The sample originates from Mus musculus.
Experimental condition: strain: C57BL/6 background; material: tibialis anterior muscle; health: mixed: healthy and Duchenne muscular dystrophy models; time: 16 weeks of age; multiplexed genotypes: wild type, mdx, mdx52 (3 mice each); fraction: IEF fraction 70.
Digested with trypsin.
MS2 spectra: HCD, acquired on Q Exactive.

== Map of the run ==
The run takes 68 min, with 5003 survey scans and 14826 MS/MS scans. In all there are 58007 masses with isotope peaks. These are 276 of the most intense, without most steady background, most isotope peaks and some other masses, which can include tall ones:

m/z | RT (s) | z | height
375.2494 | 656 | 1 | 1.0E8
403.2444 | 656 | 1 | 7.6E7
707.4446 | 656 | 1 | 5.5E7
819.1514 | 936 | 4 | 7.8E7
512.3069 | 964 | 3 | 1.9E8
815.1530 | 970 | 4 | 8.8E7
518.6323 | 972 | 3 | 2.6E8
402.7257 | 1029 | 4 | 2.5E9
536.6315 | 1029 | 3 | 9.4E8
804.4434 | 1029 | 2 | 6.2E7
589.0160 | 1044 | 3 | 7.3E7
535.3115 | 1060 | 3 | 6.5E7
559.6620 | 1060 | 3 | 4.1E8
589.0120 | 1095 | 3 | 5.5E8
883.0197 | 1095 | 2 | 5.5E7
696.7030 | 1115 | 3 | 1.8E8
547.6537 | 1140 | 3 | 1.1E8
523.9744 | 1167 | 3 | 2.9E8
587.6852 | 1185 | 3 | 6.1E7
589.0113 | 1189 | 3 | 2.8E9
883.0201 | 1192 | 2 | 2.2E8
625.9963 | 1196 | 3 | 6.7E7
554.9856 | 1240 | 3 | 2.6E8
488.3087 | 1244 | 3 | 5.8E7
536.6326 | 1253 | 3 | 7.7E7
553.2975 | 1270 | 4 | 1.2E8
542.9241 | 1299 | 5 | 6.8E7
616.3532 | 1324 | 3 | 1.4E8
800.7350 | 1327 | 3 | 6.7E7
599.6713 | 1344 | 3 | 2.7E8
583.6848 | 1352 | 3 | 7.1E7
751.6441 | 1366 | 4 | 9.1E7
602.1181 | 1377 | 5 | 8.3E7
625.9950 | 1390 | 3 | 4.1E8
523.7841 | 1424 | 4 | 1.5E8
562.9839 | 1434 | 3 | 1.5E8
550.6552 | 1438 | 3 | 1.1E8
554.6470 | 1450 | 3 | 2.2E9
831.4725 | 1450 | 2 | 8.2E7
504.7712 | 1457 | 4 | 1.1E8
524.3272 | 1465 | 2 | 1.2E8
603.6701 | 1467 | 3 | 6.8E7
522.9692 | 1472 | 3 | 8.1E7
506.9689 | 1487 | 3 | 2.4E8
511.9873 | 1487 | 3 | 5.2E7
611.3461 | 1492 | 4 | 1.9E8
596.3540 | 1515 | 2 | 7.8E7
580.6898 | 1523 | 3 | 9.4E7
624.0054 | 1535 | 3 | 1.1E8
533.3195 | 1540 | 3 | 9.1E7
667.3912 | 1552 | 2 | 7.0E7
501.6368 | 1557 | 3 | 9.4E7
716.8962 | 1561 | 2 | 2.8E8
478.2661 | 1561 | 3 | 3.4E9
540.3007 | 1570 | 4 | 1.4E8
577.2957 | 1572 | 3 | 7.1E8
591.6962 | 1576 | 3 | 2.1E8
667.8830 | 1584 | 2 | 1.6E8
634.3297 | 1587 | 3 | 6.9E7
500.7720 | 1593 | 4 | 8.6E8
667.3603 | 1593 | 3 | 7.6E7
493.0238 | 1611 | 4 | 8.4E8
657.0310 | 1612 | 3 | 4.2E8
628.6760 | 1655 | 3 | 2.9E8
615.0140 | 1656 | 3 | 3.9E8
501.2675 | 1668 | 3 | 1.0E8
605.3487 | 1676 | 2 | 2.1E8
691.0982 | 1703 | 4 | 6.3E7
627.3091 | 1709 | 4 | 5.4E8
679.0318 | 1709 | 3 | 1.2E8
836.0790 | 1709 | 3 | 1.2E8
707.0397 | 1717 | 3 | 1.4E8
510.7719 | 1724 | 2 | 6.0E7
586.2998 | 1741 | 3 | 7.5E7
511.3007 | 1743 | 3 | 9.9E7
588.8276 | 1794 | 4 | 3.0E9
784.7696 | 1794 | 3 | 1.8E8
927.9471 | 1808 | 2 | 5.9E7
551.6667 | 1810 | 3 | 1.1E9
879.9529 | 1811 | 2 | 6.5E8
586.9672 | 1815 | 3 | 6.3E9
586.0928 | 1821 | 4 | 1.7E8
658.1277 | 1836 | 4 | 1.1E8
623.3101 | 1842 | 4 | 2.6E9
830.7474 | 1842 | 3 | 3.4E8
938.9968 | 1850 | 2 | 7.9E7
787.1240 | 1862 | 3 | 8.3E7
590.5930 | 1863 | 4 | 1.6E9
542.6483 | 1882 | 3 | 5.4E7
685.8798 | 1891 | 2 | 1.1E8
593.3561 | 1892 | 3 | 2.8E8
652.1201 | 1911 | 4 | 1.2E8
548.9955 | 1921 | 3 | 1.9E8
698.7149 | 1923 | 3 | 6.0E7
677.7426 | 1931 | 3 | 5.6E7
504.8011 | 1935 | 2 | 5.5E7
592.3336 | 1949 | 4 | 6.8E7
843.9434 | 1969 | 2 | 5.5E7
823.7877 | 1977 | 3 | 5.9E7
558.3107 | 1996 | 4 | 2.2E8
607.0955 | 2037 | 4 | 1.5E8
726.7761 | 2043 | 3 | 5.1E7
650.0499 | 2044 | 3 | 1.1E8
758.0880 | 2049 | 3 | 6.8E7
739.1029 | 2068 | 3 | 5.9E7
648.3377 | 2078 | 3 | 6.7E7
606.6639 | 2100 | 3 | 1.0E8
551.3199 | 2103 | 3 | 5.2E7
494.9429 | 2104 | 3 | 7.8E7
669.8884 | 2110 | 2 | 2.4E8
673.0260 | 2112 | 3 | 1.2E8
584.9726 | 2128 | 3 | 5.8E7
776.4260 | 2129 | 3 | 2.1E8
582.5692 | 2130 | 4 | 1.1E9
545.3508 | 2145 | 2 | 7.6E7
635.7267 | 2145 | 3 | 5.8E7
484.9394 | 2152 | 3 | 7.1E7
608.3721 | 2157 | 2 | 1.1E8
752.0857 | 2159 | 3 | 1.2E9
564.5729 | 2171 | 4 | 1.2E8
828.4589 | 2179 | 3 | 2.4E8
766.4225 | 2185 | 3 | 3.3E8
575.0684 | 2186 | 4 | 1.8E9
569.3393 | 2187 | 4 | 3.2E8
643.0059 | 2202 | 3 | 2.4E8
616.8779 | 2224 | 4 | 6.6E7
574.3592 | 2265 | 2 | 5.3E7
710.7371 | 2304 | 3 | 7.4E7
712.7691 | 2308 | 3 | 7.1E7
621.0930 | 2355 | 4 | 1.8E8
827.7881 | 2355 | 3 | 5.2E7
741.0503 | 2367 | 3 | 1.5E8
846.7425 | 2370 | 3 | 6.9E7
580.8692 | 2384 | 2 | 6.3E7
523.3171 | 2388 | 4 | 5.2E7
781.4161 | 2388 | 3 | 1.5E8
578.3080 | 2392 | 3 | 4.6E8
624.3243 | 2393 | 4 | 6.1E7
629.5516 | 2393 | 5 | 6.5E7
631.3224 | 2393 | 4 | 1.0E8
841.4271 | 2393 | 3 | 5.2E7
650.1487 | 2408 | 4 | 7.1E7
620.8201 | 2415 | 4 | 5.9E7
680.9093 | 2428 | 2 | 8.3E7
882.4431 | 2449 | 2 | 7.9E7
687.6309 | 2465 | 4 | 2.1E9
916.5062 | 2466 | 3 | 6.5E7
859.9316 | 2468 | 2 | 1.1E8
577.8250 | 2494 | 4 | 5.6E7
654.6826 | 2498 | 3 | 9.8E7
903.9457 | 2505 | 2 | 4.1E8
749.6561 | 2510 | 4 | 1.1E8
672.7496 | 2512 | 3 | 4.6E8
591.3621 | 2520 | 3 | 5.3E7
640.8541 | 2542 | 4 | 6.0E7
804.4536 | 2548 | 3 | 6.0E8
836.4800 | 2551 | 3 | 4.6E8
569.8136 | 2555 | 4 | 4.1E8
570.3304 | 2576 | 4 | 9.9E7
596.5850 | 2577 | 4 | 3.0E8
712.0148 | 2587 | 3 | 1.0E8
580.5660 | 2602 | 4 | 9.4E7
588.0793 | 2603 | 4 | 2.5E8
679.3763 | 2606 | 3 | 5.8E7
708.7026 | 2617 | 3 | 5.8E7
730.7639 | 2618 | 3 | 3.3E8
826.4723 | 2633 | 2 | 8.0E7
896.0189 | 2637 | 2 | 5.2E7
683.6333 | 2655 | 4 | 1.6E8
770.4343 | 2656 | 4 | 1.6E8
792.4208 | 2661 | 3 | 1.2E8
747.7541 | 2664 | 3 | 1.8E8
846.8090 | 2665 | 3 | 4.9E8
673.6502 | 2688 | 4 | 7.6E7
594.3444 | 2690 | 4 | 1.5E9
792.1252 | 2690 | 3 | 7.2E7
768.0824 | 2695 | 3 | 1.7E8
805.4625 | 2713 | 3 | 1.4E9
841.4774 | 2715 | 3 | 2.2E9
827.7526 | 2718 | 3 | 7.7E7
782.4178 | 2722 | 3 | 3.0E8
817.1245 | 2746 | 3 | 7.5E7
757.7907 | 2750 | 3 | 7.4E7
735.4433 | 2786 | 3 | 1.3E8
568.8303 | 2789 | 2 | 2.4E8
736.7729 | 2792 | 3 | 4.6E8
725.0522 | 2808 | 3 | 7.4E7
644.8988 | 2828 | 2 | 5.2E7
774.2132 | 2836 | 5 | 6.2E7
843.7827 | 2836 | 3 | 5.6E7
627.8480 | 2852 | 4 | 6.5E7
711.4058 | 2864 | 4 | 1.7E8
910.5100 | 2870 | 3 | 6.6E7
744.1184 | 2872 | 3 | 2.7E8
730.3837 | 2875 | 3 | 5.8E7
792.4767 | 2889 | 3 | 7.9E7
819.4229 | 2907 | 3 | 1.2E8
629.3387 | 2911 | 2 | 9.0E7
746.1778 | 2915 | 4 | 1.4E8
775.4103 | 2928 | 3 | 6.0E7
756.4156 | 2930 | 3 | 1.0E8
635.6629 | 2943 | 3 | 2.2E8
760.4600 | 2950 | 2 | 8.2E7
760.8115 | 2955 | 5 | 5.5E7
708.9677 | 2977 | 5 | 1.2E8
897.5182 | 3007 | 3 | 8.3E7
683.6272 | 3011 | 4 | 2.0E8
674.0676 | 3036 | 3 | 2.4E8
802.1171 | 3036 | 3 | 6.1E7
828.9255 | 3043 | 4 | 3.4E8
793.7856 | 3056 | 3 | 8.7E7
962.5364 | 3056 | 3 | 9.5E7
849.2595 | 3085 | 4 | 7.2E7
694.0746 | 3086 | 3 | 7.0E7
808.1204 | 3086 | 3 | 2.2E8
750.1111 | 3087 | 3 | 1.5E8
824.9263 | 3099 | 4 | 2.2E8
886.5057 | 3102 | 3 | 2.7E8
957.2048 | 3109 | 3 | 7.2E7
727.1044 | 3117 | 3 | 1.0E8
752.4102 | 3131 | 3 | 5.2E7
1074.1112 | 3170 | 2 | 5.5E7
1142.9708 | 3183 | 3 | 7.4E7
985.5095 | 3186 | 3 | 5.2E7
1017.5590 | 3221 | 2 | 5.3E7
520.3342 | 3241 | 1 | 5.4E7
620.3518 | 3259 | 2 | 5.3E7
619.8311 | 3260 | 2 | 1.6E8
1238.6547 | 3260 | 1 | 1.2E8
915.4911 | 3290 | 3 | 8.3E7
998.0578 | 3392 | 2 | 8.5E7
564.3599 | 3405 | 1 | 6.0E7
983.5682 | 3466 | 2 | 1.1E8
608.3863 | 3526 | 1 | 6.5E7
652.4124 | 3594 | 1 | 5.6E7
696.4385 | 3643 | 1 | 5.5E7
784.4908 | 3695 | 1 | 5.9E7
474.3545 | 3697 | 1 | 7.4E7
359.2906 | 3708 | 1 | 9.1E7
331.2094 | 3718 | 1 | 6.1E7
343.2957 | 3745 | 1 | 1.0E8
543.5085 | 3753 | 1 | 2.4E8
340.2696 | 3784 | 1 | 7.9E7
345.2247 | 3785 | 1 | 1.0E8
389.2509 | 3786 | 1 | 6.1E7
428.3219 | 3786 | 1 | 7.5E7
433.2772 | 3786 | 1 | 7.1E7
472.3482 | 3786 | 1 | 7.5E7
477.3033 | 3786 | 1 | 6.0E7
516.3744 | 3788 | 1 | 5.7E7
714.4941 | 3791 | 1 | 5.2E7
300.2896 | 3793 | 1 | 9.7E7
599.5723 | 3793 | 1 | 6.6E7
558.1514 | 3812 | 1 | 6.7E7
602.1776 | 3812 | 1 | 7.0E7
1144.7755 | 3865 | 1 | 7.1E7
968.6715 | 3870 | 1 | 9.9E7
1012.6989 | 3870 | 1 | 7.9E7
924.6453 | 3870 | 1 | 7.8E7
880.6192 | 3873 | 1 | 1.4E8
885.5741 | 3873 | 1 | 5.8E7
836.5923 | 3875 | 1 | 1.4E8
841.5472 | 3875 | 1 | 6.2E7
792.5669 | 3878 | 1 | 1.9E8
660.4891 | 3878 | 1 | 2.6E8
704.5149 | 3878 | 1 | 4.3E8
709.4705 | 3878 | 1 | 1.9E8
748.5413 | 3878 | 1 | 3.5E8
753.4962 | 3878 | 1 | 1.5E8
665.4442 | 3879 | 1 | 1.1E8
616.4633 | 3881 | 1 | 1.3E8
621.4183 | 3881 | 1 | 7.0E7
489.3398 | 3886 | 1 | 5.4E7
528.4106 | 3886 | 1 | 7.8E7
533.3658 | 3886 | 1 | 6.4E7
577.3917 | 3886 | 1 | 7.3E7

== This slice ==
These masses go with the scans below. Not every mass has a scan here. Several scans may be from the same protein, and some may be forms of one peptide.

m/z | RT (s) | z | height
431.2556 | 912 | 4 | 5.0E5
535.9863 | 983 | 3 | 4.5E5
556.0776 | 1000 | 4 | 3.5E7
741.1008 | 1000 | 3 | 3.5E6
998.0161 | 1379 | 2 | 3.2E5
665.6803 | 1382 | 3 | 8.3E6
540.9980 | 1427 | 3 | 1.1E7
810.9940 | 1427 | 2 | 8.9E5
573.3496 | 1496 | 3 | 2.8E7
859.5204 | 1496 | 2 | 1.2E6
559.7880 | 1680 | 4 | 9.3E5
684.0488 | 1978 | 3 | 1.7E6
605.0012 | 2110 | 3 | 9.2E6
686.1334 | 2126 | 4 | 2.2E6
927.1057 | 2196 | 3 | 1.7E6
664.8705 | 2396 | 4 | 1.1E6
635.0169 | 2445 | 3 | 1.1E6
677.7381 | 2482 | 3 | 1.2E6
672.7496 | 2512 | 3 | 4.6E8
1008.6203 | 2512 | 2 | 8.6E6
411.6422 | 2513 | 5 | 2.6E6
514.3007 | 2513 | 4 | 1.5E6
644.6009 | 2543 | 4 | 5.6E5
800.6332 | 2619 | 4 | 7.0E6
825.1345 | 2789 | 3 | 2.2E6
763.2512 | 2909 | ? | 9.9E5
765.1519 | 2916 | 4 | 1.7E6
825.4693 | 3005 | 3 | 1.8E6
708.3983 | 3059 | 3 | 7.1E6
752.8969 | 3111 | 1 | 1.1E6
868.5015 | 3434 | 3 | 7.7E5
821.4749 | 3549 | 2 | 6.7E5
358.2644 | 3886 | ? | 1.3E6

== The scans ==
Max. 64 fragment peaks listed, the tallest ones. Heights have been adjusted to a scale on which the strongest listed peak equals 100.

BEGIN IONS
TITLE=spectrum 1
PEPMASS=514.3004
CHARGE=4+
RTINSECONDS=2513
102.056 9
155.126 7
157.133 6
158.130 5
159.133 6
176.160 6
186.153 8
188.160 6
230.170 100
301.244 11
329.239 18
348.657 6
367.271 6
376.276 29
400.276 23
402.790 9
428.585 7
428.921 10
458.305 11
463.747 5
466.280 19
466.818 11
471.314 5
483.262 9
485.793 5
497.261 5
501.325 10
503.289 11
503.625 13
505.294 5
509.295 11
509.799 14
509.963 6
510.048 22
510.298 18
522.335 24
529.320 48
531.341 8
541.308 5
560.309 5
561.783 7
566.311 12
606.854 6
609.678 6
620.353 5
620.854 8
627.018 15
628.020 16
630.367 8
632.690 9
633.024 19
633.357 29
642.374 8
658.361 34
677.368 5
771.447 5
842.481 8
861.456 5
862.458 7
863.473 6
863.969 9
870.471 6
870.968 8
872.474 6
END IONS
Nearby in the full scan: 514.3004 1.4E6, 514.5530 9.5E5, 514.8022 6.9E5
Ion assignments: y1 +K[TMT6plex] at 376.276; y2 2+ +K[TMT6plex] at 367.271; y3 2+ +A at 402.790; y4 2+ +Q at 466.818; y6 2+ +LE[Cation:Ca] at 606.854; y7 2+ +A at 642.374; y7 3+ at 428.585; y8 3+ +L at 466.280; y9 3+ +E at 509.295; y11 2+ +AE at 863.473; b1 +[TMT6plex]-V at 329.239; b2 +A at 400.276; b3 +E at 529.320; b4 +E at 658.361; b5 +L at 771.447; b6 +A at 842.481; y4-NH3 2+ at 458.305; y5-H2O 2+ at 541.308; a1 at 301.244; a3 at 501.325; a4 at 630.367; parent-H2O 4+ at 509.799; parent-NH3 4+ at 510.048; immonium E at 102.056; intact tag at 230.170; y7 3+ iso1 at 428.921; parent-NH3 4+ iso1 at 510.298; y11 2+ iso1 at 863.969
Peptide call: [TMT6plex]-VAEELALEQAK[TMT6plex]K[TMT6plex] with a calcium ion in place of two protons (+37.947 Da); the site is not settled
Probability correct: 0.90
Protein: MICOS complex subunit Mic19 (Chchd3, Q9CRB9)

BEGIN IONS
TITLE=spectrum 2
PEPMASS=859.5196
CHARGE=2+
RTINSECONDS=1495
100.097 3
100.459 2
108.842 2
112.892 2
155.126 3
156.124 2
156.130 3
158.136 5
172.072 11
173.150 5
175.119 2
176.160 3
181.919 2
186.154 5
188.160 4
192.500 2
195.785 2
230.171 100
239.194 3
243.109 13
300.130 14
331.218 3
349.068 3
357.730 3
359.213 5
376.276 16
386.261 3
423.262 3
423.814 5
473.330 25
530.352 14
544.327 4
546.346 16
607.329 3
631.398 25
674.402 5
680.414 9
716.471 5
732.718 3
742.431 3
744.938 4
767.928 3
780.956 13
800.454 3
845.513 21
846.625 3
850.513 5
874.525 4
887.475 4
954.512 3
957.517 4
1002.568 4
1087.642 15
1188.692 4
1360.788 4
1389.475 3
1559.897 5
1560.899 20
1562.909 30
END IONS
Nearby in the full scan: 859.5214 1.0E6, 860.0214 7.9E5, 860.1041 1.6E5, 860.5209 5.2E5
Ion assignments: y1 +K[TMT6plex] at 376.276; y2 +P at 473.330; y3 +G at 530.352; y4 +T at 631.398; y7 +ELE at 1002.568; y8 2+ +K[TMT6plex] at 680.414; b1 +[TMT6plex]-E at 359.213; b2 +K[TMT6plex] at 716.471; b3 +E at 845.513; b5 +LE at 1087.642; b5 2+ at 544.327; b6 +T at 1188.692; y5-H2O at 742.431; a1 at 331.218; parent-H2O 2+ at 850.513; intact tag at 230.171
Peptide call: [TMT6plex]-EK[TMT6plex]ELETGPK[TMT6plex]
Probability correct: 0.99
Protein: Src substrate cortactin (Cttn, Q60598)

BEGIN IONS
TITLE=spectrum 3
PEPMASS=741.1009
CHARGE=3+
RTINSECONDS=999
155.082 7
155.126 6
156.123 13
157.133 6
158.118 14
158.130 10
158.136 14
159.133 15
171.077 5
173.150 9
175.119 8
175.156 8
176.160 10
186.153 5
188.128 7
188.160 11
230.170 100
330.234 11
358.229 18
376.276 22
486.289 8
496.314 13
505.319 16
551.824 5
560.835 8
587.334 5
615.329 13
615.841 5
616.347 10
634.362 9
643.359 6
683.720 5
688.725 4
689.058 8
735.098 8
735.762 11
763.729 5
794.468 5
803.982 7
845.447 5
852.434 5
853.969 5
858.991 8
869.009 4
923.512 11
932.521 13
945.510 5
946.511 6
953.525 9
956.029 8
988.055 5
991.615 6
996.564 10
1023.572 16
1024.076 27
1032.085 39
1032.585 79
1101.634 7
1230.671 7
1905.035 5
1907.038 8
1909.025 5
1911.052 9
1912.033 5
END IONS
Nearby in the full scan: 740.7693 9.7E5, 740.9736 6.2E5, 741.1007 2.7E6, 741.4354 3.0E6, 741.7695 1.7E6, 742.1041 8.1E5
Ion assignments: y1 +K[TMT6plex] at 376.276; y2 +E at 505.319; y3 +E at 634.362; y4 +K[TMT6plex] at 991.615; y4 2+ at 496.314; y5 2+ +E at 560.835; y7 2+ +K[TMT6plex]E at 803.982; b1 +[TMT6plex]-Q at 358.229; b2 +Q at 486.289; b3 +E at 615.329; b5 +K[TMT6plex]E at 1101.634; b6 +E at 1230.671; b6 2+ at 615.841; b7 2+ +K[TMT6plex] at 794.468; b8 2+ +E at 858.991; b9 2+ +E at 923.512; y3-H2O at 616.347; y5-H2O 2+ at 551.824; a1 at 330.234; a3 at 587.334; parent-H2O 3+ at 735.098; intact tag at 230.170
Peptide call: [TMT6plex]-QQEK[TMT6plex]EEK[TMT6plex]EEK[TMT6plex]
Probability correct: 0.99
Protein: Proteasome activator complex subunit 1 (Psme1, P97371)

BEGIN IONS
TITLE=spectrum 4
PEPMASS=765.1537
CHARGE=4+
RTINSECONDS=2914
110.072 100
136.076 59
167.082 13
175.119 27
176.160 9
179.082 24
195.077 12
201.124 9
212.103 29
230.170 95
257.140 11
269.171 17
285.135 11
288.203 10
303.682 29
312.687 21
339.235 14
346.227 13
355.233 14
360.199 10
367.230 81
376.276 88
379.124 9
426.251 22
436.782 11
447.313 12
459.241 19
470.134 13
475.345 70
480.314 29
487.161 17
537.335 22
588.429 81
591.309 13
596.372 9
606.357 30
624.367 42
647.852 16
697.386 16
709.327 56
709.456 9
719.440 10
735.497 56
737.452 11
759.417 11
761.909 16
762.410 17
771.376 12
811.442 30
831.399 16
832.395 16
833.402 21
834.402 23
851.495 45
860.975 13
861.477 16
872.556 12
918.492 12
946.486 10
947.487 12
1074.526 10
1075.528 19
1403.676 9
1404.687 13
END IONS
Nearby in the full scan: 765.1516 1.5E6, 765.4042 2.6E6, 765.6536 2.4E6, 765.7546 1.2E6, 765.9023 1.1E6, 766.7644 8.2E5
Ion assignments: y1 +R at 175.119; y3 +NA at 360.199; y6 +GYE at 709.327; y8 2+ +K[TMT6plex]D at 591.309; y9 2+ +I at 647.852; y10 2+ +V at 697.386; y11 2+ +E at 761.909; y12 2+ +V at 811.442; y13 2+ +V at 860.975; y14 2+ +D at 918.492; b1 +[TMT6plex]-H at 367.230; b2 +I at 480.314; b3 +G at 537.335; b3 2+ at 269.171; b4 +S at 624.367; b4 2+ at 312.687; b5 +I at 737.452; b6 +N at 851.495; b6 2+ at 426.251; b4-H2O at 606.357; b4-H2O 2+ at 303.682; b5-H2O at 719.440; a1 at 339.235; a4 at 596.372; a5 at 709.456; int. SI at 201.124; int. NP at 212.103; int. PNC[Carbamidomethyl]D at 487.161; immonium H at 110.072; immonium Y at 136.076; intact tag at 230.170; y11 2+ iso1 at 762.410; y13 2+ iso1 at 861.477
Peptide call: [TMT6plex]-HIGSINPNC[Carbamidomethyl]DVVEVIK[TMT6plex]DGYENAR
Probability correct: 0.99
Protein: [Pyruvate dehydrogenase (acetyl-transferring)] kinase isozyme 1, mitochondrial (Pdk1, Q8BFP9)

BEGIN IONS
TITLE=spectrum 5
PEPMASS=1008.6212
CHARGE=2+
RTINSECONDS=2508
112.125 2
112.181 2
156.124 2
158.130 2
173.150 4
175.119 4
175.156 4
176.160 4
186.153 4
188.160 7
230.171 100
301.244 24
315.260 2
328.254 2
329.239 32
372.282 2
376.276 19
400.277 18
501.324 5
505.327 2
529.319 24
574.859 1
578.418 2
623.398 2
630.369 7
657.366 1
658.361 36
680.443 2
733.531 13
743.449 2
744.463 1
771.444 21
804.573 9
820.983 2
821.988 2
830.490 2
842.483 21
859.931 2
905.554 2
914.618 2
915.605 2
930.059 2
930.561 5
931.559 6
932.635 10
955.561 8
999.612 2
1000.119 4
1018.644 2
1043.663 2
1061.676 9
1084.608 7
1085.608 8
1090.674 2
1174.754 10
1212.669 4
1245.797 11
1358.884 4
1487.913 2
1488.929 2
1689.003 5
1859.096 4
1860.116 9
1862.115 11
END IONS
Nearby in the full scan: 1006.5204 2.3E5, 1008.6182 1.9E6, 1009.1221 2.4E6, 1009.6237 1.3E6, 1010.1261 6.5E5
Relative to scan 1, this peptide measures about 37.94 Da lighter. Shared peaks include scan 1's b1, b2, b3, b4, b5, b6 and y1. Moved by the same mass, divided by the ion's charge: that scan's y7 2+ to 623.398.
Ion assignments: y1 +K[TMT6plex] at 376.276; y2 +K[TMT6plex] at 733.531; y3 +A at 804.573; y4 +Q at 932.635; y5 +E at 1061.676; y6 +L at 1174.754; y7 +A at 1245.797; y7 2+ at 623.398; y8 +L at 1358.884; y9 +E at 1487.913; y9 2+ at 744.463; b1 +[TMT6plex]-V at 329.239; b2 +A at 400.277; b3 +E at 529.319; b4 +E at 658.361; b5 +L at 771.444; b6 +A at 842.483; b7 +L at 955.561; b8 +E at 1084.608; b9 +Q at 1212.669; b11 2+ +AK[TMT6plex] at 820.983; y4-H2O at 914.618; y4-NH3 at 915.605; y5-H2O at 1043.663; a1 at 301.244; a2 at 372.282; a3 at 501.324; a4 at 630.369; a5 at 743.449; parent-H2O 2+ at 999.612; intact tag at 230.171; parent-H2O 2+ iso1 at 1000.119; b8 iso1 at 1085.608; y9 iso1 at 1488.929
Peptide call: [TMT6plex]-VAEELALEQAK[TMT6plex]K[TMT6plex]
Probability correct: 0.99
Protein: MICOS complex subunit Mic19 (Chchd3, Q9CRB9)

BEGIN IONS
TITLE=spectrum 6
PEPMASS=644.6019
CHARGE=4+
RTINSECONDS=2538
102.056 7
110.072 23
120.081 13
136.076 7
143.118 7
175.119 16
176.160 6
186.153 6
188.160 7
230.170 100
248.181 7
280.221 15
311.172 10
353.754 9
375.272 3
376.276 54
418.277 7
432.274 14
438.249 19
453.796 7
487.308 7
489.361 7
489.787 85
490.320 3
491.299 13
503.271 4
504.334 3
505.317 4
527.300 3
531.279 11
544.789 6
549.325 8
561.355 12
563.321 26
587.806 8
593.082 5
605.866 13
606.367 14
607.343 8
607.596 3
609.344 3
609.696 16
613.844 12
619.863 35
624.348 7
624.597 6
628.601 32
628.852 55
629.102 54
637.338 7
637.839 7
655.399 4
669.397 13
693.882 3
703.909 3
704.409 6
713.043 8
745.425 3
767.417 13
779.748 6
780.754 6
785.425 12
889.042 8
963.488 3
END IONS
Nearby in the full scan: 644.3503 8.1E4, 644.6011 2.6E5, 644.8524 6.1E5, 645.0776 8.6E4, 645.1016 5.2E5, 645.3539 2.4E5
Ion assignments: y1 +K[TMT6plex] at 376.276; y2 +D at 491.299; y5 2+ +NNR at 438.249; b3 2+ +[TMT6plex]-K[TMT6plex]FE at 432.274; b4 2+ +D at 489.787; b5 2+ +F at 563.321; b6 2+ +L at 619.863; b7 2+ +V at 669.397; b8-H2O 2+ at 703.909; parent-CH4SO 4+ at 628.601; immonium E at 102.056; immonium F at 120.081; intact tag at 230.170; parent-CH4SO 4+ iso1 at 628.852; parent-CH4SO 4+ iso2 at 629.102
Peptide call: [TMT6plex]-K[TMT6plex]FEDFLVSM[Oxidation]ENNRDK[TMT6plex]
Probability correct: 0.99
Protein: Spectrin beta chain, erythrocytic (Sptb, P15508)

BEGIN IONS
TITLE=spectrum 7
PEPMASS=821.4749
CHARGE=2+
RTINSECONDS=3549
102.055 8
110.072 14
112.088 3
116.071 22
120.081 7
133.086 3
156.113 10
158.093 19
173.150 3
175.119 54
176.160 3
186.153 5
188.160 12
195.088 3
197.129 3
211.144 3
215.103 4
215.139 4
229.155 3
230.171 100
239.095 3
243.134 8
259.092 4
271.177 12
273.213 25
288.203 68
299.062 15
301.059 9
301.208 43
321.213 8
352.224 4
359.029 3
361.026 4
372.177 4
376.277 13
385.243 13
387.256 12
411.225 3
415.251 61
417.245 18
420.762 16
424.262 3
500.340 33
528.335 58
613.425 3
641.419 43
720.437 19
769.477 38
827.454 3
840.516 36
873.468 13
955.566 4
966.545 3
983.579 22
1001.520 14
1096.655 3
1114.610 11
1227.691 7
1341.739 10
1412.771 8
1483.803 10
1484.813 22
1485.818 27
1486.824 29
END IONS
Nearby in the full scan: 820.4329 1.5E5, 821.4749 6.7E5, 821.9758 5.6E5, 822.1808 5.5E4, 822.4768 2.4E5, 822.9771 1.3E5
Ion assignments: none made
Peptide call: no reliable match

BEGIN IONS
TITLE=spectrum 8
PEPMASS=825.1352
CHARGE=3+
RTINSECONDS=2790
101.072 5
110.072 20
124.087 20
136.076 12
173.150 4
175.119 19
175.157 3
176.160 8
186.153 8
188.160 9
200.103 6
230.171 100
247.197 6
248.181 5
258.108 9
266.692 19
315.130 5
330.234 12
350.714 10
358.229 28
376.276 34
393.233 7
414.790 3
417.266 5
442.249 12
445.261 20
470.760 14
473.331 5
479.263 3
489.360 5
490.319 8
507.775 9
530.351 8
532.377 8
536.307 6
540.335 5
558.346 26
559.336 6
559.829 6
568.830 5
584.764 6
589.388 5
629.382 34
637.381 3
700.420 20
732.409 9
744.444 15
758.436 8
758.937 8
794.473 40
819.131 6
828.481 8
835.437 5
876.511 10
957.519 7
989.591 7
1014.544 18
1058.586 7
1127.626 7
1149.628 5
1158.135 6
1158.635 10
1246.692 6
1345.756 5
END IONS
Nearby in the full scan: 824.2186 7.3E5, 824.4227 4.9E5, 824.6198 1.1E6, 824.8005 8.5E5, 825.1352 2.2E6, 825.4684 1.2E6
Ion assignments: y1 +R at 175.119; y2 +K[TMT6plex] at 532.377; y2 2+ at 266.692; y5 +SQE at 876.511; y6 +L at 989.591; y7 2+ +Q at 559.336; y8 +E at 1246.692; y9 +V at 1345.756; y11 2+ +GL at 758.436; b1 +[TMT6plex]-Q at 358.229; b2 +S at 445.261; b3 +L at 558.346; b4 +A at 629.382; b5 +A at 700.420; b6 +Q at 828.481; b7 +E at 957.519; b8 +G at 1014.544; b9 +L at 1127.626; b3-H2O at 540.335; a1 at 330.234; a2 at 417.266; a3 at 530.351; parent-NH3 3+ at 819.131; int. QEG at 315.130; immonium Q at 101.072; intact tag at 230.171; y11 2+ iso1 at 758.937
Peptide call: [TMT6plex]-QSLAAQEGLVEQLSQEK[TMT6plex]R selected as M+1
Probability correct: 0.99
Protein: Myomegalin (Pde4dip, Q80YT7)

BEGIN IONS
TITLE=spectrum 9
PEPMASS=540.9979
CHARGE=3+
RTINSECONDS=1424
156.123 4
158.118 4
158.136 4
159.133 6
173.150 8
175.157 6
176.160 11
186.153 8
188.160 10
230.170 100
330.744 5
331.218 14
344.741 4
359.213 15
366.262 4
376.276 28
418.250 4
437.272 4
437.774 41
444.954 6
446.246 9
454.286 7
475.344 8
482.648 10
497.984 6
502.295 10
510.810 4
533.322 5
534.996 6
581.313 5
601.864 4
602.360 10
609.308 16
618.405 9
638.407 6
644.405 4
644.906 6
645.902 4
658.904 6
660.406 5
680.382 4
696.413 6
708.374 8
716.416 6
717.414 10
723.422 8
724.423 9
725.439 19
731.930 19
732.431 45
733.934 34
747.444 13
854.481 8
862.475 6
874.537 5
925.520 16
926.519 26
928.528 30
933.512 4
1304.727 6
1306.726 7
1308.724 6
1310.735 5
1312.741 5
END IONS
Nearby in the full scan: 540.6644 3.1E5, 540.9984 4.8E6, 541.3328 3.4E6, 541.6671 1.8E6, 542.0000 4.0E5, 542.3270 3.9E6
Ion assignments: y3 +K[TMT6plex]LE at 618.405; y4 +E at 747.444; y5 +D at 862.475; y6 +A at 933.512; b1 +[TMT6plex]-T at 331.218; b2 2+ +K[TMT6plex] at 344.741; b4 +AD at 874.537; b4 2+ at 437.774; b5 2+ +E at 502.295; parent-H2O 3+ at 534.996; intact tag at 230.170
Peptide call: [TMT6plex]-TK[TMT6plex]ADEK[TMT6plex]LE
Probability correct: 0.98
Protein: Transmembrane 6 superfamily member 1 (Tm6sf1, P58749)

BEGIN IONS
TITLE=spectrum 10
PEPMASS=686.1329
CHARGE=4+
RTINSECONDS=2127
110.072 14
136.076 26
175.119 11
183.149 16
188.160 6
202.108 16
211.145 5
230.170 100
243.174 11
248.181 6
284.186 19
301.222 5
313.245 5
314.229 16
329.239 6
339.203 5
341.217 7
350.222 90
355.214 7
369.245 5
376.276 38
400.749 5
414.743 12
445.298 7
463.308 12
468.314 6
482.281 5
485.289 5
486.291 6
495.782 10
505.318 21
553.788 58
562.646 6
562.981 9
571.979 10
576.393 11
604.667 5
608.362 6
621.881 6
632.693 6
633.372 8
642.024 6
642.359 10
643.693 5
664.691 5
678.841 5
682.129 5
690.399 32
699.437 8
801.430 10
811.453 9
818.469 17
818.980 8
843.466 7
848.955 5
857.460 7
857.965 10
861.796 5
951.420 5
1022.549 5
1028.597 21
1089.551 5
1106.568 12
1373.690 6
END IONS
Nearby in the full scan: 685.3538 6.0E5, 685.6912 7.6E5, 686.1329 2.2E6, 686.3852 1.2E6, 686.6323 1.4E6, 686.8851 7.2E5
Ion assignments: y1 +K[TMT6plex] at 376.276; y2 +Q[Deamidated] at 505.318; y3 +Q at 633.372; y4 +G at 690.399; y7 +PIQ at 1028.597; b1 +[TMT6plex]-V at 329.239; b2 2+ +R at 243.174; b4 +VD at 699.437; b4 2+ at 350.222; b5 2+ +E at 414.743; b7 +YD at 1106.568; b7 2+ at 553.788; b9 2+ +YS at 678.841; b10 2+ +K[TMT6plex] at 857.460; b10 3+ at 571.979; b12 3+ +PI at 642.024; y5-NH3 at 801.430; b2-NH3 at 468.314; b4-H2O 2+ at 341.217; b5-NH3 at 811.453; b7-NH3 at 1089.551; b10-NH3 2+ at 848.955; int. PI-CO at 183.149; int. PI at 211.145; int. PIQ at 339.203; int. SK[TMT6plex] at 445.298; int. YSK[TMT6plex] at 608.362; immonium Y at 136.076; intact tag at 230.170; b12 3+ iso1 at 642.359; b10 2+ iso1 at 857.965
Peptide call: [TMT6plex]-VRVDEYDYSK[TMT6plex]PIQGQQ[Deamidated]K[TMT6plex]
Probability correct: 0.98
Protein: Succinate dehydrogenase [ubiquinone] flavoprotein subunit, mitochondrial (Sdha, Q8K2B3)

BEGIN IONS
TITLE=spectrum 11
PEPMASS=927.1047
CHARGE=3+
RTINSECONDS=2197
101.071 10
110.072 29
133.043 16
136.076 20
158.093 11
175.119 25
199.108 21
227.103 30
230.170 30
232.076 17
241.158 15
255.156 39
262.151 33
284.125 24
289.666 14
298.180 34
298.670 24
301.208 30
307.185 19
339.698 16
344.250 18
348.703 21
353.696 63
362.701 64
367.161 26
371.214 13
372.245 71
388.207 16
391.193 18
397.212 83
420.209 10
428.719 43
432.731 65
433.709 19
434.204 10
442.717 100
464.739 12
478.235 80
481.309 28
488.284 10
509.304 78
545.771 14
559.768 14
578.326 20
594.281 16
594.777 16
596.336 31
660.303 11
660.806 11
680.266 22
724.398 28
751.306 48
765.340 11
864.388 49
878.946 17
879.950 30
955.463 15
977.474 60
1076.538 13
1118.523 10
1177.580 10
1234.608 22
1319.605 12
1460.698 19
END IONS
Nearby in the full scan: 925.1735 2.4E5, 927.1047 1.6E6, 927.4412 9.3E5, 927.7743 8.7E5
Ion assignments: y1 +R at 175.119; y2 +S at 262.151; y3 +E at 391.193; y5 +C[Carbamidomethyl]E at 680.266; y6 +A at 751.306; y7 +L at 864.388; y8 +L at 977.474; y9 +V at 1076.538; y10 +T at 1177.580; y11 +G at 1234.608; y13 +PE at 1460.698; b1 +[TMT6plex]-A at 301.208; b2 +A at 372.245; b3 +H at 509.304; b3 2+ at 255.156; b4 +S at 596.336; b4 2+ at 298.670; b5 +Q at 724.398; b5 2+ at 362.701; b6 2+ +C[Carbamidomethyl] at 442.717; b7 +A at 955.463; b7 2+ at 478.235; b8 +Y at 1118.523; b8 2+ at 559.768; b10 +SN at 1319.605; b10 2+ at 660.303; y1-NH3 at 158.093; b4-H2O at 578.326; b4-H2O 2+ at 289.666; b5-H2O 2+ at 353.696; b6-H2O 2+ at 433.709; b6-NH3 2+ at 434.204; b9-H2O 2+ at 594.281; a2 at 344.250; a3 at 481.309; int. PE-CO at 199.108; int. PE at 227.103; int. C[Carbamidomethyl]A at 232.076; int. PEG at 284.125; immonium Q at 101.071; immonium H at 110.072; immonium C(cam) at 133.043; immonium Y at 136.076; intact tag at 230.170; b9-H2O 2+ iso1 at 594.777; b10 2+ iso1 at 660.806
Peptide call: [TMT6plex]-AAHSQC[Carbamidomethyl]AYSNPEGTVLLAC[Carbamidomethyl]EESR
Probability correct: 0.99
Protein: Carboxypeptidase N subunit 2 (Cpn2, Q9DBB9)

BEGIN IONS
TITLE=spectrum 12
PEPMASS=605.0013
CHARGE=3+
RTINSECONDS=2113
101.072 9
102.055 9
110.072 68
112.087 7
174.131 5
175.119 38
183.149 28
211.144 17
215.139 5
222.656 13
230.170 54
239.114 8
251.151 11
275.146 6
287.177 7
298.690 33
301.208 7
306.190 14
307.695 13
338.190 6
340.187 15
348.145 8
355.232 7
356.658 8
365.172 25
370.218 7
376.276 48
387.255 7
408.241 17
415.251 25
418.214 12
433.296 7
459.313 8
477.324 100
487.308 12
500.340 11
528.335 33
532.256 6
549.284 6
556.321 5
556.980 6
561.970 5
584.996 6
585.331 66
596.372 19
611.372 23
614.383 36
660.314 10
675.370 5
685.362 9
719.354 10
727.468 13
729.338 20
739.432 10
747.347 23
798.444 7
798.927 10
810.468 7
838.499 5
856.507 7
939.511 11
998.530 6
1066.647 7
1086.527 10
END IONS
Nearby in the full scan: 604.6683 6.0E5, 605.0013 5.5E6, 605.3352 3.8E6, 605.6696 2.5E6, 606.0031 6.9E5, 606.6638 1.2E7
Ion assignments: none made
Peptide call: no peptide assigned

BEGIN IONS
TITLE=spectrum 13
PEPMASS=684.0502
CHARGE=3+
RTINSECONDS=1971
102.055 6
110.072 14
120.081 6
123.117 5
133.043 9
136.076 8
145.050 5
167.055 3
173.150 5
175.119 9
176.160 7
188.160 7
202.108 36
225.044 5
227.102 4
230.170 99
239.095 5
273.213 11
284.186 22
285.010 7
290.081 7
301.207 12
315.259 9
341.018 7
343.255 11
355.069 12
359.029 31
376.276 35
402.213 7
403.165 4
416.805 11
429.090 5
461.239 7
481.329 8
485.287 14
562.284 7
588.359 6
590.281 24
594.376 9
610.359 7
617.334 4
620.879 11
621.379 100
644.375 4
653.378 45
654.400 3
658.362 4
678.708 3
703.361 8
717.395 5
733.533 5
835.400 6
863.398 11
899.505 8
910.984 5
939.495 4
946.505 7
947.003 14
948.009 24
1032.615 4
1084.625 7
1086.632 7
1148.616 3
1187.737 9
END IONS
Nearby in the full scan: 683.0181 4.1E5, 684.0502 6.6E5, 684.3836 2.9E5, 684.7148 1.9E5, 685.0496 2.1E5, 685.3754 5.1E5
Ion assignments: y1 +K[TMT6plex] at 376.276; y2 +K[TMT6plex] at 733.533; y3 2+ +V at 416.805; y4 2+ +E at 481.329; y6 +PE at 1187.737; y6 2+ at 594.376; b1 +[TMT6plex]-A at 301.207; b2 +C[Carbamidomethyl] at 461.239; b3 +E at 590.281; b4 +L at 703.361; b5 +C[Carbamidomethyl] at 863.398; a1 at 273.213; a3 at 562.284; a5 at 835.400; immonium E at 102.055; immonium C(cam) at 133.043; intact tag at 230.170
Peptide call: [TMT6plex]-AC[Carbamidomethyl]ELC[Carbamidomethyl]PEEVK[TMT6plex]K[TMT6plex]
Probability correct: 0.99
Protein: a variant or close relative of Ubiquitin carboxyl-terminal hydrolase 9X (Usp9x, P70398)

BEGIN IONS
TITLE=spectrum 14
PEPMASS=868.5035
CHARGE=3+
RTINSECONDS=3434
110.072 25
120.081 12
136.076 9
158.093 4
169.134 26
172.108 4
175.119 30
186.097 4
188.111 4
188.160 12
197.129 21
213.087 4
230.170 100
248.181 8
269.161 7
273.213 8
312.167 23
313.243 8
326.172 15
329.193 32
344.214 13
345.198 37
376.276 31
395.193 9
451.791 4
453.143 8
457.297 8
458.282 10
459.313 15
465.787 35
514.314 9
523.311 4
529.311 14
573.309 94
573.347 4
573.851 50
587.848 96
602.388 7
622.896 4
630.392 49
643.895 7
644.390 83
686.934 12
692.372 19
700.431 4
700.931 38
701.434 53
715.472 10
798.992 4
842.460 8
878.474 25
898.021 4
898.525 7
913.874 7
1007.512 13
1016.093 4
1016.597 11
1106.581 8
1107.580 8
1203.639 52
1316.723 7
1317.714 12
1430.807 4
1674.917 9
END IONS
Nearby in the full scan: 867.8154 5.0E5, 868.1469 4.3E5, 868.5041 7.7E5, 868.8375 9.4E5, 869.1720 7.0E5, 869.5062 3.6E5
Ion assignments: y1 +R at 175.119; y3 +PG at 329.193; y5 +SI at 529.311; y6 +Y at 692.372; y8 +SV at 878.474; y9 +E at 1007.512; y10 +V at 1106.581; y11 +P at 1203.639; y12 +L at 1316.723; y16 2+ at 1016.093; b1 +[TMT6plex]-D at 345.198; b2 +L at 458.282; b3 +D at 573.309; b4 2+ +K[TMT6plex] at 465.787; b5 2+ +P at 514.314; b6 2+ +F at 587.848; b7 2+ +L at 644.390; b8 2+ +L at 700.931; b10 2+ +PV at 798.992; y1-NH3 at 158.093; y3-NH3 at 312.167; b12-H2O 2+ at 898.021; b12-NH3 2+ at 898.525; int. PV-CO at 169.134; int. PV at 197.129; int. PVE at 326.172; int. K[TMT6plex]PF at 602.388; int. K[TMT6plex]PFL at 715.472; immonium F at 120.081; immonium Y at 136.076; intact tag at 230.170; b8 2+ iso1 at 701.434; y10 iso1 at 1107.580
Peptide call: [TMT6plex]-DLDK[TMT6plex]PFLLPVESVYSIPGR
Probability correct: 0.99
Protein: Elongation factor Tu, mitochondrial (Tufm, Q8BFR5)

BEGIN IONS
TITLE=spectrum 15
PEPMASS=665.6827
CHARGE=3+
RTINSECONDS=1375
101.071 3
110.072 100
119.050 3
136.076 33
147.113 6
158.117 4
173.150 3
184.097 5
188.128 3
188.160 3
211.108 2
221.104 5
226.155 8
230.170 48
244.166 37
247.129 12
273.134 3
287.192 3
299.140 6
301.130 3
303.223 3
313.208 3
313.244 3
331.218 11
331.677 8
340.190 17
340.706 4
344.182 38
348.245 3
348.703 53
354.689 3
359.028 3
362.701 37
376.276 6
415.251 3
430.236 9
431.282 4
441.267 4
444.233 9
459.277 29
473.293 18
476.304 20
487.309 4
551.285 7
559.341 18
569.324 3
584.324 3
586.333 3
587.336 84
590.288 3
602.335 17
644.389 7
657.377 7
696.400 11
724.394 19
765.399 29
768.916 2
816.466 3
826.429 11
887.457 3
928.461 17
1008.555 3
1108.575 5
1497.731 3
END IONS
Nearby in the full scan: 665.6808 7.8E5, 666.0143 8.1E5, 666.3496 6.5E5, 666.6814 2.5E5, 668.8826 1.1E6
Ion assignments: y1 +K[TMT6plex] at 376.276; y4 +K[Succinyl]DP at 816.466; y6 +YE at 1108.575; b1 +[TMT6plex]-T at 331.218; b2 +Q at 459.277; b3 +Q at 587.336; b4 +H at 724.394; b4 2+ at 362.701; b5 +Y at 887.457; b5 2+ at 444.233; b7 2+ +YE at 590.288; b2-H2O at 441.267; b3-H2O at 569.324; a1 at 303.223; a2 at 431.282; a3 at 559.341; a4 at 696.400; int. HY-CO at 273.134; int. HY at 301.130; immonium Q at 101.071; immonium H at 110.072; immonium Y at 136.076; intact tag at 230.170
Peptide call: [TMT6plex]-TQQHYYEK[Succinyl]DPK[TMT6plex]
Probability correct: 0.90
Protein: Glycogen phosphorylase, muscle form (Pygm, Q9WUB3)

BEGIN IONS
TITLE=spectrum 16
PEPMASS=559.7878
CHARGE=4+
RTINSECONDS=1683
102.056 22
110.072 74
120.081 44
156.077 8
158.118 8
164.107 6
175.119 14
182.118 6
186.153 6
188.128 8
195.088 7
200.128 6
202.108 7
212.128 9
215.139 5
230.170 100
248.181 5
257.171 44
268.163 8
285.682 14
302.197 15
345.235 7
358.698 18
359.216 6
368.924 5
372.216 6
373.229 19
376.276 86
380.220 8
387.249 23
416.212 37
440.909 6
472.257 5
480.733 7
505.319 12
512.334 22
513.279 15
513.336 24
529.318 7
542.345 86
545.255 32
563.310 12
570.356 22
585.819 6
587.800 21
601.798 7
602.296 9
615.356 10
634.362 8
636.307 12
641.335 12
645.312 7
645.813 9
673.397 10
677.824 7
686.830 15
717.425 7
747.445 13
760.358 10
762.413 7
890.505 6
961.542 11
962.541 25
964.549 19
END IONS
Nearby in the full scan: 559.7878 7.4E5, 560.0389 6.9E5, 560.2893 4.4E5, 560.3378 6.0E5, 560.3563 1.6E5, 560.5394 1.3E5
Ion assignments: none made
Peptide call: no reliable match

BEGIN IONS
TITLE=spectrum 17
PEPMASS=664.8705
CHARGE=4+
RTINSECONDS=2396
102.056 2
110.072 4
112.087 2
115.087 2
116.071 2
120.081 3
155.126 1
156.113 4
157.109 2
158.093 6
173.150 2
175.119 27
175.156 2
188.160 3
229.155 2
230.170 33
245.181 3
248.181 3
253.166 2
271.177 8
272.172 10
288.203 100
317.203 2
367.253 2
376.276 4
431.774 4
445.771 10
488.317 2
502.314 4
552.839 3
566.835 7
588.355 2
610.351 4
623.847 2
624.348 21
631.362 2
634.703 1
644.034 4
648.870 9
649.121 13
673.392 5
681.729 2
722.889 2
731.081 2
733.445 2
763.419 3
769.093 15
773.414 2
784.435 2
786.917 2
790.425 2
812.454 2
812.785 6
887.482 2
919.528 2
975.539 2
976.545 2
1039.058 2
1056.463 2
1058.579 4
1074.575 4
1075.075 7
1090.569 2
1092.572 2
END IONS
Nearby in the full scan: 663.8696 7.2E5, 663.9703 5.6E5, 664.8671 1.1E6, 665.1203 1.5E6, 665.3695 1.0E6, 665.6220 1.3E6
Ion assignments: y1 +R at 175.119; y2 +L at 288.203; b1 +[TMT6plex]-S at 317.203; b4 2+ +SK[TMT6plex]E at 445.771; b5 2+ +L at 502.314; b6 2+ +E at 566.835; b7 2+ +D at 624.348; b14 3+ at 790.425; y1-H2O at 157.109; y1-NH3 at 158.093; y2-NH3 at 271.177; parent-CH4SO 4+ at 648.870; int. K[TMT6plex]LFD at 733.445; immonium E at 102.056; immonium R-NH3 at 112.087; immonium F at 120.081; intact tag at 230.170; parent-CH4SO 4+ iso1 at 649.121
Peptide call: [TMT6plex]-SSK[TMT6plex]ELEDM[Oxidation]NQK[TMT6plex]LFDLR
Probability correct: 0.90
Protein: Troponin I, fast skeletal muscle (Tnni2, P13412)

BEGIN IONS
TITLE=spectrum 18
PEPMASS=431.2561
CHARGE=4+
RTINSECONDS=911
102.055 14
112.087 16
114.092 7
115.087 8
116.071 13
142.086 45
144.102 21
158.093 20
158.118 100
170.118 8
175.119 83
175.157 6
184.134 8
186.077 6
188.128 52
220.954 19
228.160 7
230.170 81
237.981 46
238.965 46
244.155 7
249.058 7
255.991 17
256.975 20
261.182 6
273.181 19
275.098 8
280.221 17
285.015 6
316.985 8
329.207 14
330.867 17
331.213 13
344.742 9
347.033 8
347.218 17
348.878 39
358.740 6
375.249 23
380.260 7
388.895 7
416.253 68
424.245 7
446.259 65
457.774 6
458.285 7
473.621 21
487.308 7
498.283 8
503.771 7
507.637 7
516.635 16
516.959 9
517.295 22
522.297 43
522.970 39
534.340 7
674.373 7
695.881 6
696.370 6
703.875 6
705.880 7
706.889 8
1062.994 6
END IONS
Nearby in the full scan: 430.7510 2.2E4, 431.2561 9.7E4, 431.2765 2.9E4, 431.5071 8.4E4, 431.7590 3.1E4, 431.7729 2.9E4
Ion assignments: y1 +R at 175.119; y3 2+ +K[TMT6plex]E at 331.213; y5 2+ +TE at 446.259; y6 2+ +D at 503.771; b2 2+ +[TMT6plex]-K[TMT6plex]E at 358.740; b3 2+ +D at 416.253; b6 3+ +TEK[TMT6plex] at 473.621; b7 3+ +E at 516.635; y1-NH3 at 158.093; b4-H2O 2+ at 457.774; b5-H2O 2+ at 522.297; immonium E at 102.055; immonium R-NH3 at 112.087; intact tag at 230.170
Peptide call: [TMT6plex]-K[TMT6plex]EDTEK[TMT6plex]ER
Probability correct: 0.95
Protein: Troponin I, fast skeletal muscle (Tnni2, P13412) (or a close relative)

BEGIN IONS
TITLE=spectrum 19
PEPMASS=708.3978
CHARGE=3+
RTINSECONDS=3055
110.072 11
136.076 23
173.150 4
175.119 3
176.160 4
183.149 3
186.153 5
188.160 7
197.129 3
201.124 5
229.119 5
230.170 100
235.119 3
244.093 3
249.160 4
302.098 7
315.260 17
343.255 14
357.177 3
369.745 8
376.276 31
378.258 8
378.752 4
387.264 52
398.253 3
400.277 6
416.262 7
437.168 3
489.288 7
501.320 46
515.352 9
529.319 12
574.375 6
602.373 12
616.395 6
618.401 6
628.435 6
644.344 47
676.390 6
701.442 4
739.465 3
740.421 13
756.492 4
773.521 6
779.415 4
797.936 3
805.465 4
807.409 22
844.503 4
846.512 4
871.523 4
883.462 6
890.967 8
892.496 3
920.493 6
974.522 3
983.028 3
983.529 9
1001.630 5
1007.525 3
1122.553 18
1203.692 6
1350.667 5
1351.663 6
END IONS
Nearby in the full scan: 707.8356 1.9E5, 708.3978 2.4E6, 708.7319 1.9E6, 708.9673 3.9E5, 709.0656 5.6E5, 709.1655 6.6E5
Ion assignments: y1 +K[TMT6plex] at 376.276; y4 +QLR at 773.521; y4 2+ at 387.264; y6 +LD at 1001.630; y6 2+ at 501.320; y8 +SD at 1203.692; y10 2+ +YI at 740.421; y11 2+ +D at 797.936; y13 2+ +GE at 890.967; b1 +[TMT6plex]-I at 343.255; b2 +G at 400.277; b3 +E at 529.319; b4 +D at 644.344; b5 +Y at 807.409; b6 +I at 920.493; b7 +S at 1007.525; b8 +D at 1122.553; b10 +LD at 1350.667; y2-NH3 at 515.352; y3-NH3 at 628.435; y4-NH3 at 756.492; y4-NH3 2+ at 378.752; y5-NH3 at 871.523; a1 at 315.260; a5 at 779.415; a6 at 892.496; int. IS at 201.124; int. DL at 229.119; int. DQ at 244.093; int. GED at 302.098; int. LDQ at 357.177; int. QLR at 398.253; immonium Y at 136.076; intact tag at 230.170; b10 iso1 at 1351.663
Peptide call: [TMT6plex]-IGEDYISDLDQLRK[TMT6plex]
Probability correct: 0.99
Protein: Glycogen phosphorylase, muscle form (Pygm, Q9WUB3)

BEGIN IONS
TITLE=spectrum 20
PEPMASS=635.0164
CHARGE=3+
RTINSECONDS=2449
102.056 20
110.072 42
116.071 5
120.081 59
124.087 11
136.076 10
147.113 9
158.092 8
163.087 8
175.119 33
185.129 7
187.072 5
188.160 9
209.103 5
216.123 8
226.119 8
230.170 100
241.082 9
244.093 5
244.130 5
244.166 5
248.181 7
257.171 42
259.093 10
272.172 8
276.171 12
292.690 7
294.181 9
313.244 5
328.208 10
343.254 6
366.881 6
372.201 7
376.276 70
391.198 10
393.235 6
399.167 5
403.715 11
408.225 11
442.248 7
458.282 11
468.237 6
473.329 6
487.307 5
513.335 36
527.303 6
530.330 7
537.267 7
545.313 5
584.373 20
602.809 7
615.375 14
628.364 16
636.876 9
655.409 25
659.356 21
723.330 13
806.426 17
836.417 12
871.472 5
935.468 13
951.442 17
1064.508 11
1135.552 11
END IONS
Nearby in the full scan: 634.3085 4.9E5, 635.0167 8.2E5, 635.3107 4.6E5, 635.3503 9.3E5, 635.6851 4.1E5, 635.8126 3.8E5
Ion assignments: y1 +K[TMT6plex] at 376.276; y2 +H at 513.335; y2 2+ at 257.171; y3 +A at 584.373; y3 2+ at 292.690; y4 +A at 655.409; y4 2+ at 328.208; b1 +[TMT6plex]-K[Succinyl] at 458.282; b2 +S at 545.313; b3 +N at 659.356; b4 +F at 806.426; b4 2+ at 403.715; b5 +E at 935.468; b5 2+ at 468.237; b6 +E at 1064.508; b7 +A at 1135.552; b2-H2O at 527.303; int. AL at 185.129; int. AH at 209.103; int. EE-H2O at 241.082; int. EE at 259.093; immonium E at 102.056; immonium H at 110.072; immonium F at 120.081; intact tag at 230.170
Peptide call: [TMT6plex]-K[Succinyl]SNFEEALAAHK[TMT6plex]
Probability correct: 0.90
Protein: Protein disulfide-isomerase (P4hb, P09103)

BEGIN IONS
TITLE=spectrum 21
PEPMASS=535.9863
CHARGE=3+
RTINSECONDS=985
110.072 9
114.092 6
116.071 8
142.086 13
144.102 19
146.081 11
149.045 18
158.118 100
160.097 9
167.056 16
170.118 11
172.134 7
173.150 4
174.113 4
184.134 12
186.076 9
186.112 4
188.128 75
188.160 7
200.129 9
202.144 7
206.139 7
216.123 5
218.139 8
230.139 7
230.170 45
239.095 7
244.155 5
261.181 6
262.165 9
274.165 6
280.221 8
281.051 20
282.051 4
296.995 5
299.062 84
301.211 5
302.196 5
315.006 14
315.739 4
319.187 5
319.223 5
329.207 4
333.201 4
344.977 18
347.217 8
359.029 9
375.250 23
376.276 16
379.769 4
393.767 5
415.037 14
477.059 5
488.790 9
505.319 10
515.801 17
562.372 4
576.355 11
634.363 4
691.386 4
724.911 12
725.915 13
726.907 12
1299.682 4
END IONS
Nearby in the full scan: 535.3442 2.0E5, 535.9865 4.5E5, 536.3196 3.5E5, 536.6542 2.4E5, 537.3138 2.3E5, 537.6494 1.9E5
Ion assignments: y1 +K[TMT6plex] at 376.276; y2 +E at 505.319; y3 +A at 576.355; y4 +D at 691.386; b3 2+ +[TMT6plex]-K[TMT6plex]AQ at 393.767; b5 2+ +ED at 515.801; y2-H2O 2+ at 244.155; intact tag at 230.170
Peptide call: [TMT6plex]-K[TMT6plex]AQEDAEK[TMT6plex]
Probability correct: 0.90
Protein: Rab GTPase-binding effector protein 1 (Rabep1, O35551)

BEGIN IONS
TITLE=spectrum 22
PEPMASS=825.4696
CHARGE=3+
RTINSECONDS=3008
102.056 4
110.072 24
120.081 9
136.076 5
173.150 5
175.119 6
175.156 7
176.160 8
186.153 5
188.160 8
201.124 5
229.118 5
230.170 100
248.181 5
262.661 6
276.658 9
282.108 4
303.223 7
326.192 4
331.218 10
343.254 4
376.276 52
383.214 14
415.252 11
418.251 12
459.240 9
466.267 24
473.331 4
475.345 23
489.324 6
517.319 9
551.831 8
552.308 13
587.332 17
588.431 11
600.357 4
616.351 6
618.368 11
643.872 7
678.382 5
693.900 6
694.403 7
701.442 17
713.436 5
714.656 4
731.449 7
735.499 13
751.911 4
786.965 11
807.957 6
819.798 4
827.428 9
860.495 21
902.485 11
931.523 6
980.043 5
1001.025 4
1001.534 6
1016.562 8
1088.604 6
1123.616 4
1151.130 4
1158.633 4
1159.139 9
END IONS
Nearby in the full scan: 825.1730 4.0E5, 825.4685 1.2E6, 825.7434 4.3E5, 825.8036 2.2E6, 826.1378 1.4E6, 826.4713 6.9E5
Ion assignments: y1 +K[TMT6plex] at 376.276; y2 +V at 475.345; y4 +PE at 701.442; y6 +PW[Dioxidation] at 1016.562; y9 2+ +LTR at 693.900; y11 2+ +VE at 807.957; b1 +[TMT6plex]-T at 331.218; b2 +S at 418.251; b3 +V at 517.319; b4 +T at 618.368; b5 +L at 731.449; b6 +E at 860.495; b8 +VE at 1088.604; y5-NH3 at 902.485; b4-H2O at 600.357; b5-H2O at 713.436; a1 at 303.223; a3 at 489.324; parent-NH3 3+ at 819.798; immonium E at 102.056; intact tag at 230.170; y9 2+ iso1 at 694.403
Peptide call: [TMT6plex]-TSVTLEVELTRPW[Dioxidation]PEVK[TMT6plex]
Probability correct: 0.90
Protein: Obscurin (Obscn, A2AAJ9)

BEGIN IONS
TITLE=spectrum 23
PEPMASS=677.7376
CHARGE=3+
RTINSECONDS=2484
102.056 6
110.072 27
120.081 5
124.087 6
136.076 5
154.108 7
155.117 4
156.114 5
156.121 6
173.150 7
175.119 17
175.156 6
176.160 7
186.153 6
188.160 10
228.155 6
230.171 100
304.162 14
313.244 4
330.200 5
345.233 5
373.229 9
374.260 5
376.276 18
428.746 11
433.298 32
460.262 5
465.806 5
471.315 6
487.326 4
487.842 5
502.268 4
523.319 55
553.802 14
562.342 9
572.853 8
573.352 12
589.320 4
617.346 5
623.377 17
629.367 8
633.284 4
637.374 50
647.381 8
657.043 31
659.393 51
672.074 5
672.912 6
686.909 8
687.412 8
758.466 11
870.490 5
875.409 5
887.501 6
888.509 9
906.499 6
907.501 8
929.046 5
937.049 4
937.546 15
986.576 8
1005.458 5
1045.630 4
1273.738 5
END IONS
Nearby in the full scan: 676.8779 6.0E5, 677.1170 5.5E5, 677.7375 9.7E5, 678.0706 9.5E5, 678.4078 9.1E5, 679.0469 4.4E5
Ion assignments: y1 +K[TMT6plex] at 376.276; y2 +G at 433.298; y3 +E at 562.342; y4 +P at 659.393; y4 2+ at 330.200; y5 +V at 758.466; y6 +E at 887.501; y7 +V at 986.576; b1 +[TMT6plex]-E[Methyl] at 373.229; b2 +S at 460.262; b4 2+ +LK[TMT6plex] at 465.806; b5 +D at 1045.630; b5 2+ at 523.319; b6 2+ +V at 572.853; b7 +E at 1273.738; b7 2+ at 637.374; b8 2+ +V at 686.909; a1 at 345.233; immonium E at 102.056; intact tag at 230.171; b8 2+ iso1 at 687.412
Peptide call: [TMT6plex]-E[Methyl]SLK[TMT6plex]DVEVPEGK[TMT6plex]
Probability correct: 0.90
Protein: Obscurin (Obscn, A2AAJ9)

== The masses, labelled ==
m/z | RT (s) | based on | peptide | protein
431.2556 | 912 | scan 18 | [TMT6plex]-K[TMT6plex]EDTEK[TMT6plex]ER | Tnni2 (or a close relative)
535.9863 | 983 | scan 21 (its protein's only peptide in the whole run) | [TMT6plex]-K[TMT6plex]AQEDAEK[TMT6plex] | Rabep1 (rests on one peptide)
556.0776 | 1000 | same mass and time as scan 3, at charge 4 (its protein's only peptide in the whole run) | [TMT6plex]-QQEK[TMT6plex]EEK[TMT6plex]EEK[TMT6plex] | Psme1 (rests on one peptide)
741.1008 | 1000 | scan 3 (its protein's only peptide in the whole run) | [TMT6plex]-QQEK[TMT6plex]EEK[TMT6plex]EEK[TMT6plex] | Psme1 (rests on one peptide)
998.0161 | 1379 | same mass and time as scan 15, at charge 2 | [TMT6plex]-TQQHYYEK[Succinyl]DPK[TMT6plex] | Pygm
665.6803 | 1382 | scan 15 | [TMT6plex]-TQQHYYEK[Succinyl]DPK[TMT6plex] | Pygm
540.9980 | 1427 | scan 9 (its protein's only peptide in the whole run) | [TMT6plex]-TK[TMT6plex]ADEK[TMT6plex]LE | Tm6sf1 (rests on one peptide)
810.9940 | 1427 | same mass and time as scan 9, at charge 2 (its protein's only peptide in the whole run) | [TMT6plex]-TK[TMT6plex]ADEK[TMT6plex]LE | Tm6sf1 (rests on one peptide)
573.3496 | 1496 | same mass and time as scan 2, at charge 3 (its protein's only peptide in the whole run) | [TMT6plex]-EK[TMT6plex]ELETGPK[TMT6plex] | Cttn (rests on one peptide)
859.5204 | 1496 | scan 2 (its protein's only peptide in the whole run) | [TMT6plex]-EK[TMT6plex]ELETGPK[TMT6plex] | Cttn (rests on one peptide)
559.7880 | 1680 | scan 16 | not assigned | -
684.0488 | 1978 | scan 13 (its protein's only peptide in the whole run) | [TMT6plex]-AC[Carbamidomethyl]ELC[Carbamidomethyl]PEEVK[TMT6plex]K[TMT6plex] | a variant or close relative of Usp9x (rests on one peptide)
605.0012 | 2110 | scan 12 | not assigned | -
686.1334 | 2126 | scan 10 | [TMT6plex]-VRVDEYDYSK[TMT6plex]PIQGQQ[Deamidated]K[TMT6plex] | Sdha
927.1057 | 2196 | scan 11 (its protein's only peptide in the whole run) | [TMT6plex]-AAHSQC[Carbamidomethyl]AYSNPEGTVLLAC[Carbamidomethyl]EESR | Cpn2 (rests on one peptide)
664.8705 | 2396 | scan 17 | [TMT6plex]-SSK[TMT6plex]ELEDM[Oxidation]NQK[TMT6plex]LFDLR | Tnni2
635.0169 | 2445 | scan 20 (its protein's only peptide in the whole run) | [TMT6plex]-K[Succinyl]SNFEEALAAHK[TMT6plex] | P4hb (rests on one peptide)
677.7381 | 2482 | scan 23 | [TMT6plex]-E[Methyl]SLK[TMT6plex]DVEVPEGK[TMT6plex] | Obscn
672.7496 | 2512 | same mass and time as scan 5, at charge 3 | [TMT6plex]-VAEELALEQAK[TMT6plex]K[TMT6plex] | Chchd3
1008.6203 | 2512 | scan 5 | [TMT6plex]-VAEELALEQAK[TMT6plex]K[TMT6plex] | Chchd3
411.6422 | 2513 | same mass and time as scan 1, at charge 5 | [TMT6plex]-VAEELALEQAK[TMT6plex]K[TMT6plex] with a calcium ion in place of two protons (+37.947 Da); the site is not settled | Chchd3
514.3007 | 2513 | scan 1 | [TMT6plex]-VAEELALEQAK[TMT6plex]K[TMT6plex] with a calcium ion in place of two protons (+37.947 Da) (unlocalised) | Chchd3
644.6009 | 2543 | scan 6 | [TMT6plex]-K[TMT6plex]FEDFLVSM[Oxidation]ENNRDK[TMT6plex] | Sptb
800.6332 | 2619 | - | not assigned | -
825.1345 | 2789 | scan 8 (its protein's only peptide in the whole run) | [TMT6plex]-QSLAAQEGLVEQLSQEK[TMT6plex]R selected as M+1 | Pde4dip (rests on one peptide)
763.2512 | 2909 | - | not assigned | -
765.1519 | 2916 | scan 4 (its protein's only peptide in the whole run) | [TMT6plex]-HIGSINPNC[Carbamidomethyl]DVVEVIK[TMT6plex]DGYENAR | Pdk1 (rests on one peptide)
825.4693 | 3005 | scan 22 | [TMT6plex]-TSVTLEVELTRPW[Dioxidation]PEVK[TMT6plex] | Obscn
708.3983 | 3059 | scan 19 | [TMT6plex]-IGEDYISDLDQLRK[TMT6plex] | Pygm
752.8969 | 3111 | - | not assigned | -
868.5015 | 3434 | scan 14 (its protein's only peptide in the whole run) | [TMT6plex]-DLDK[TMT6plex]PFLLPVESVYSIPGR | Tufm (rests on one peptide)
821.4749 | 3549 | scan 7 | not assigned | -
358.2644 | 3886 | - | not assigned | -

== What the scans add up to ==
- Scans 15 and 19: 2 peptides of Glycogen phosphorylase, muscle form (Pygm, Q9WUB3). These scans cover residues 71-81 and 508-521 of its 842 residues.
- Scans 17 and 18: 2 peptides of Troponin I, fast skeletal muscle (Tnni2, P13412). These scans cover residues 89-104 and 146-153 of its 182 residues. 1 of the peptides could also come from a close relative.
- Scans 22 and 23: 2 peptides of Obscurin (Obscn, A2AAJ9). These scans cover residues 2436-2452 and 3621-3632 of its 8886 residues.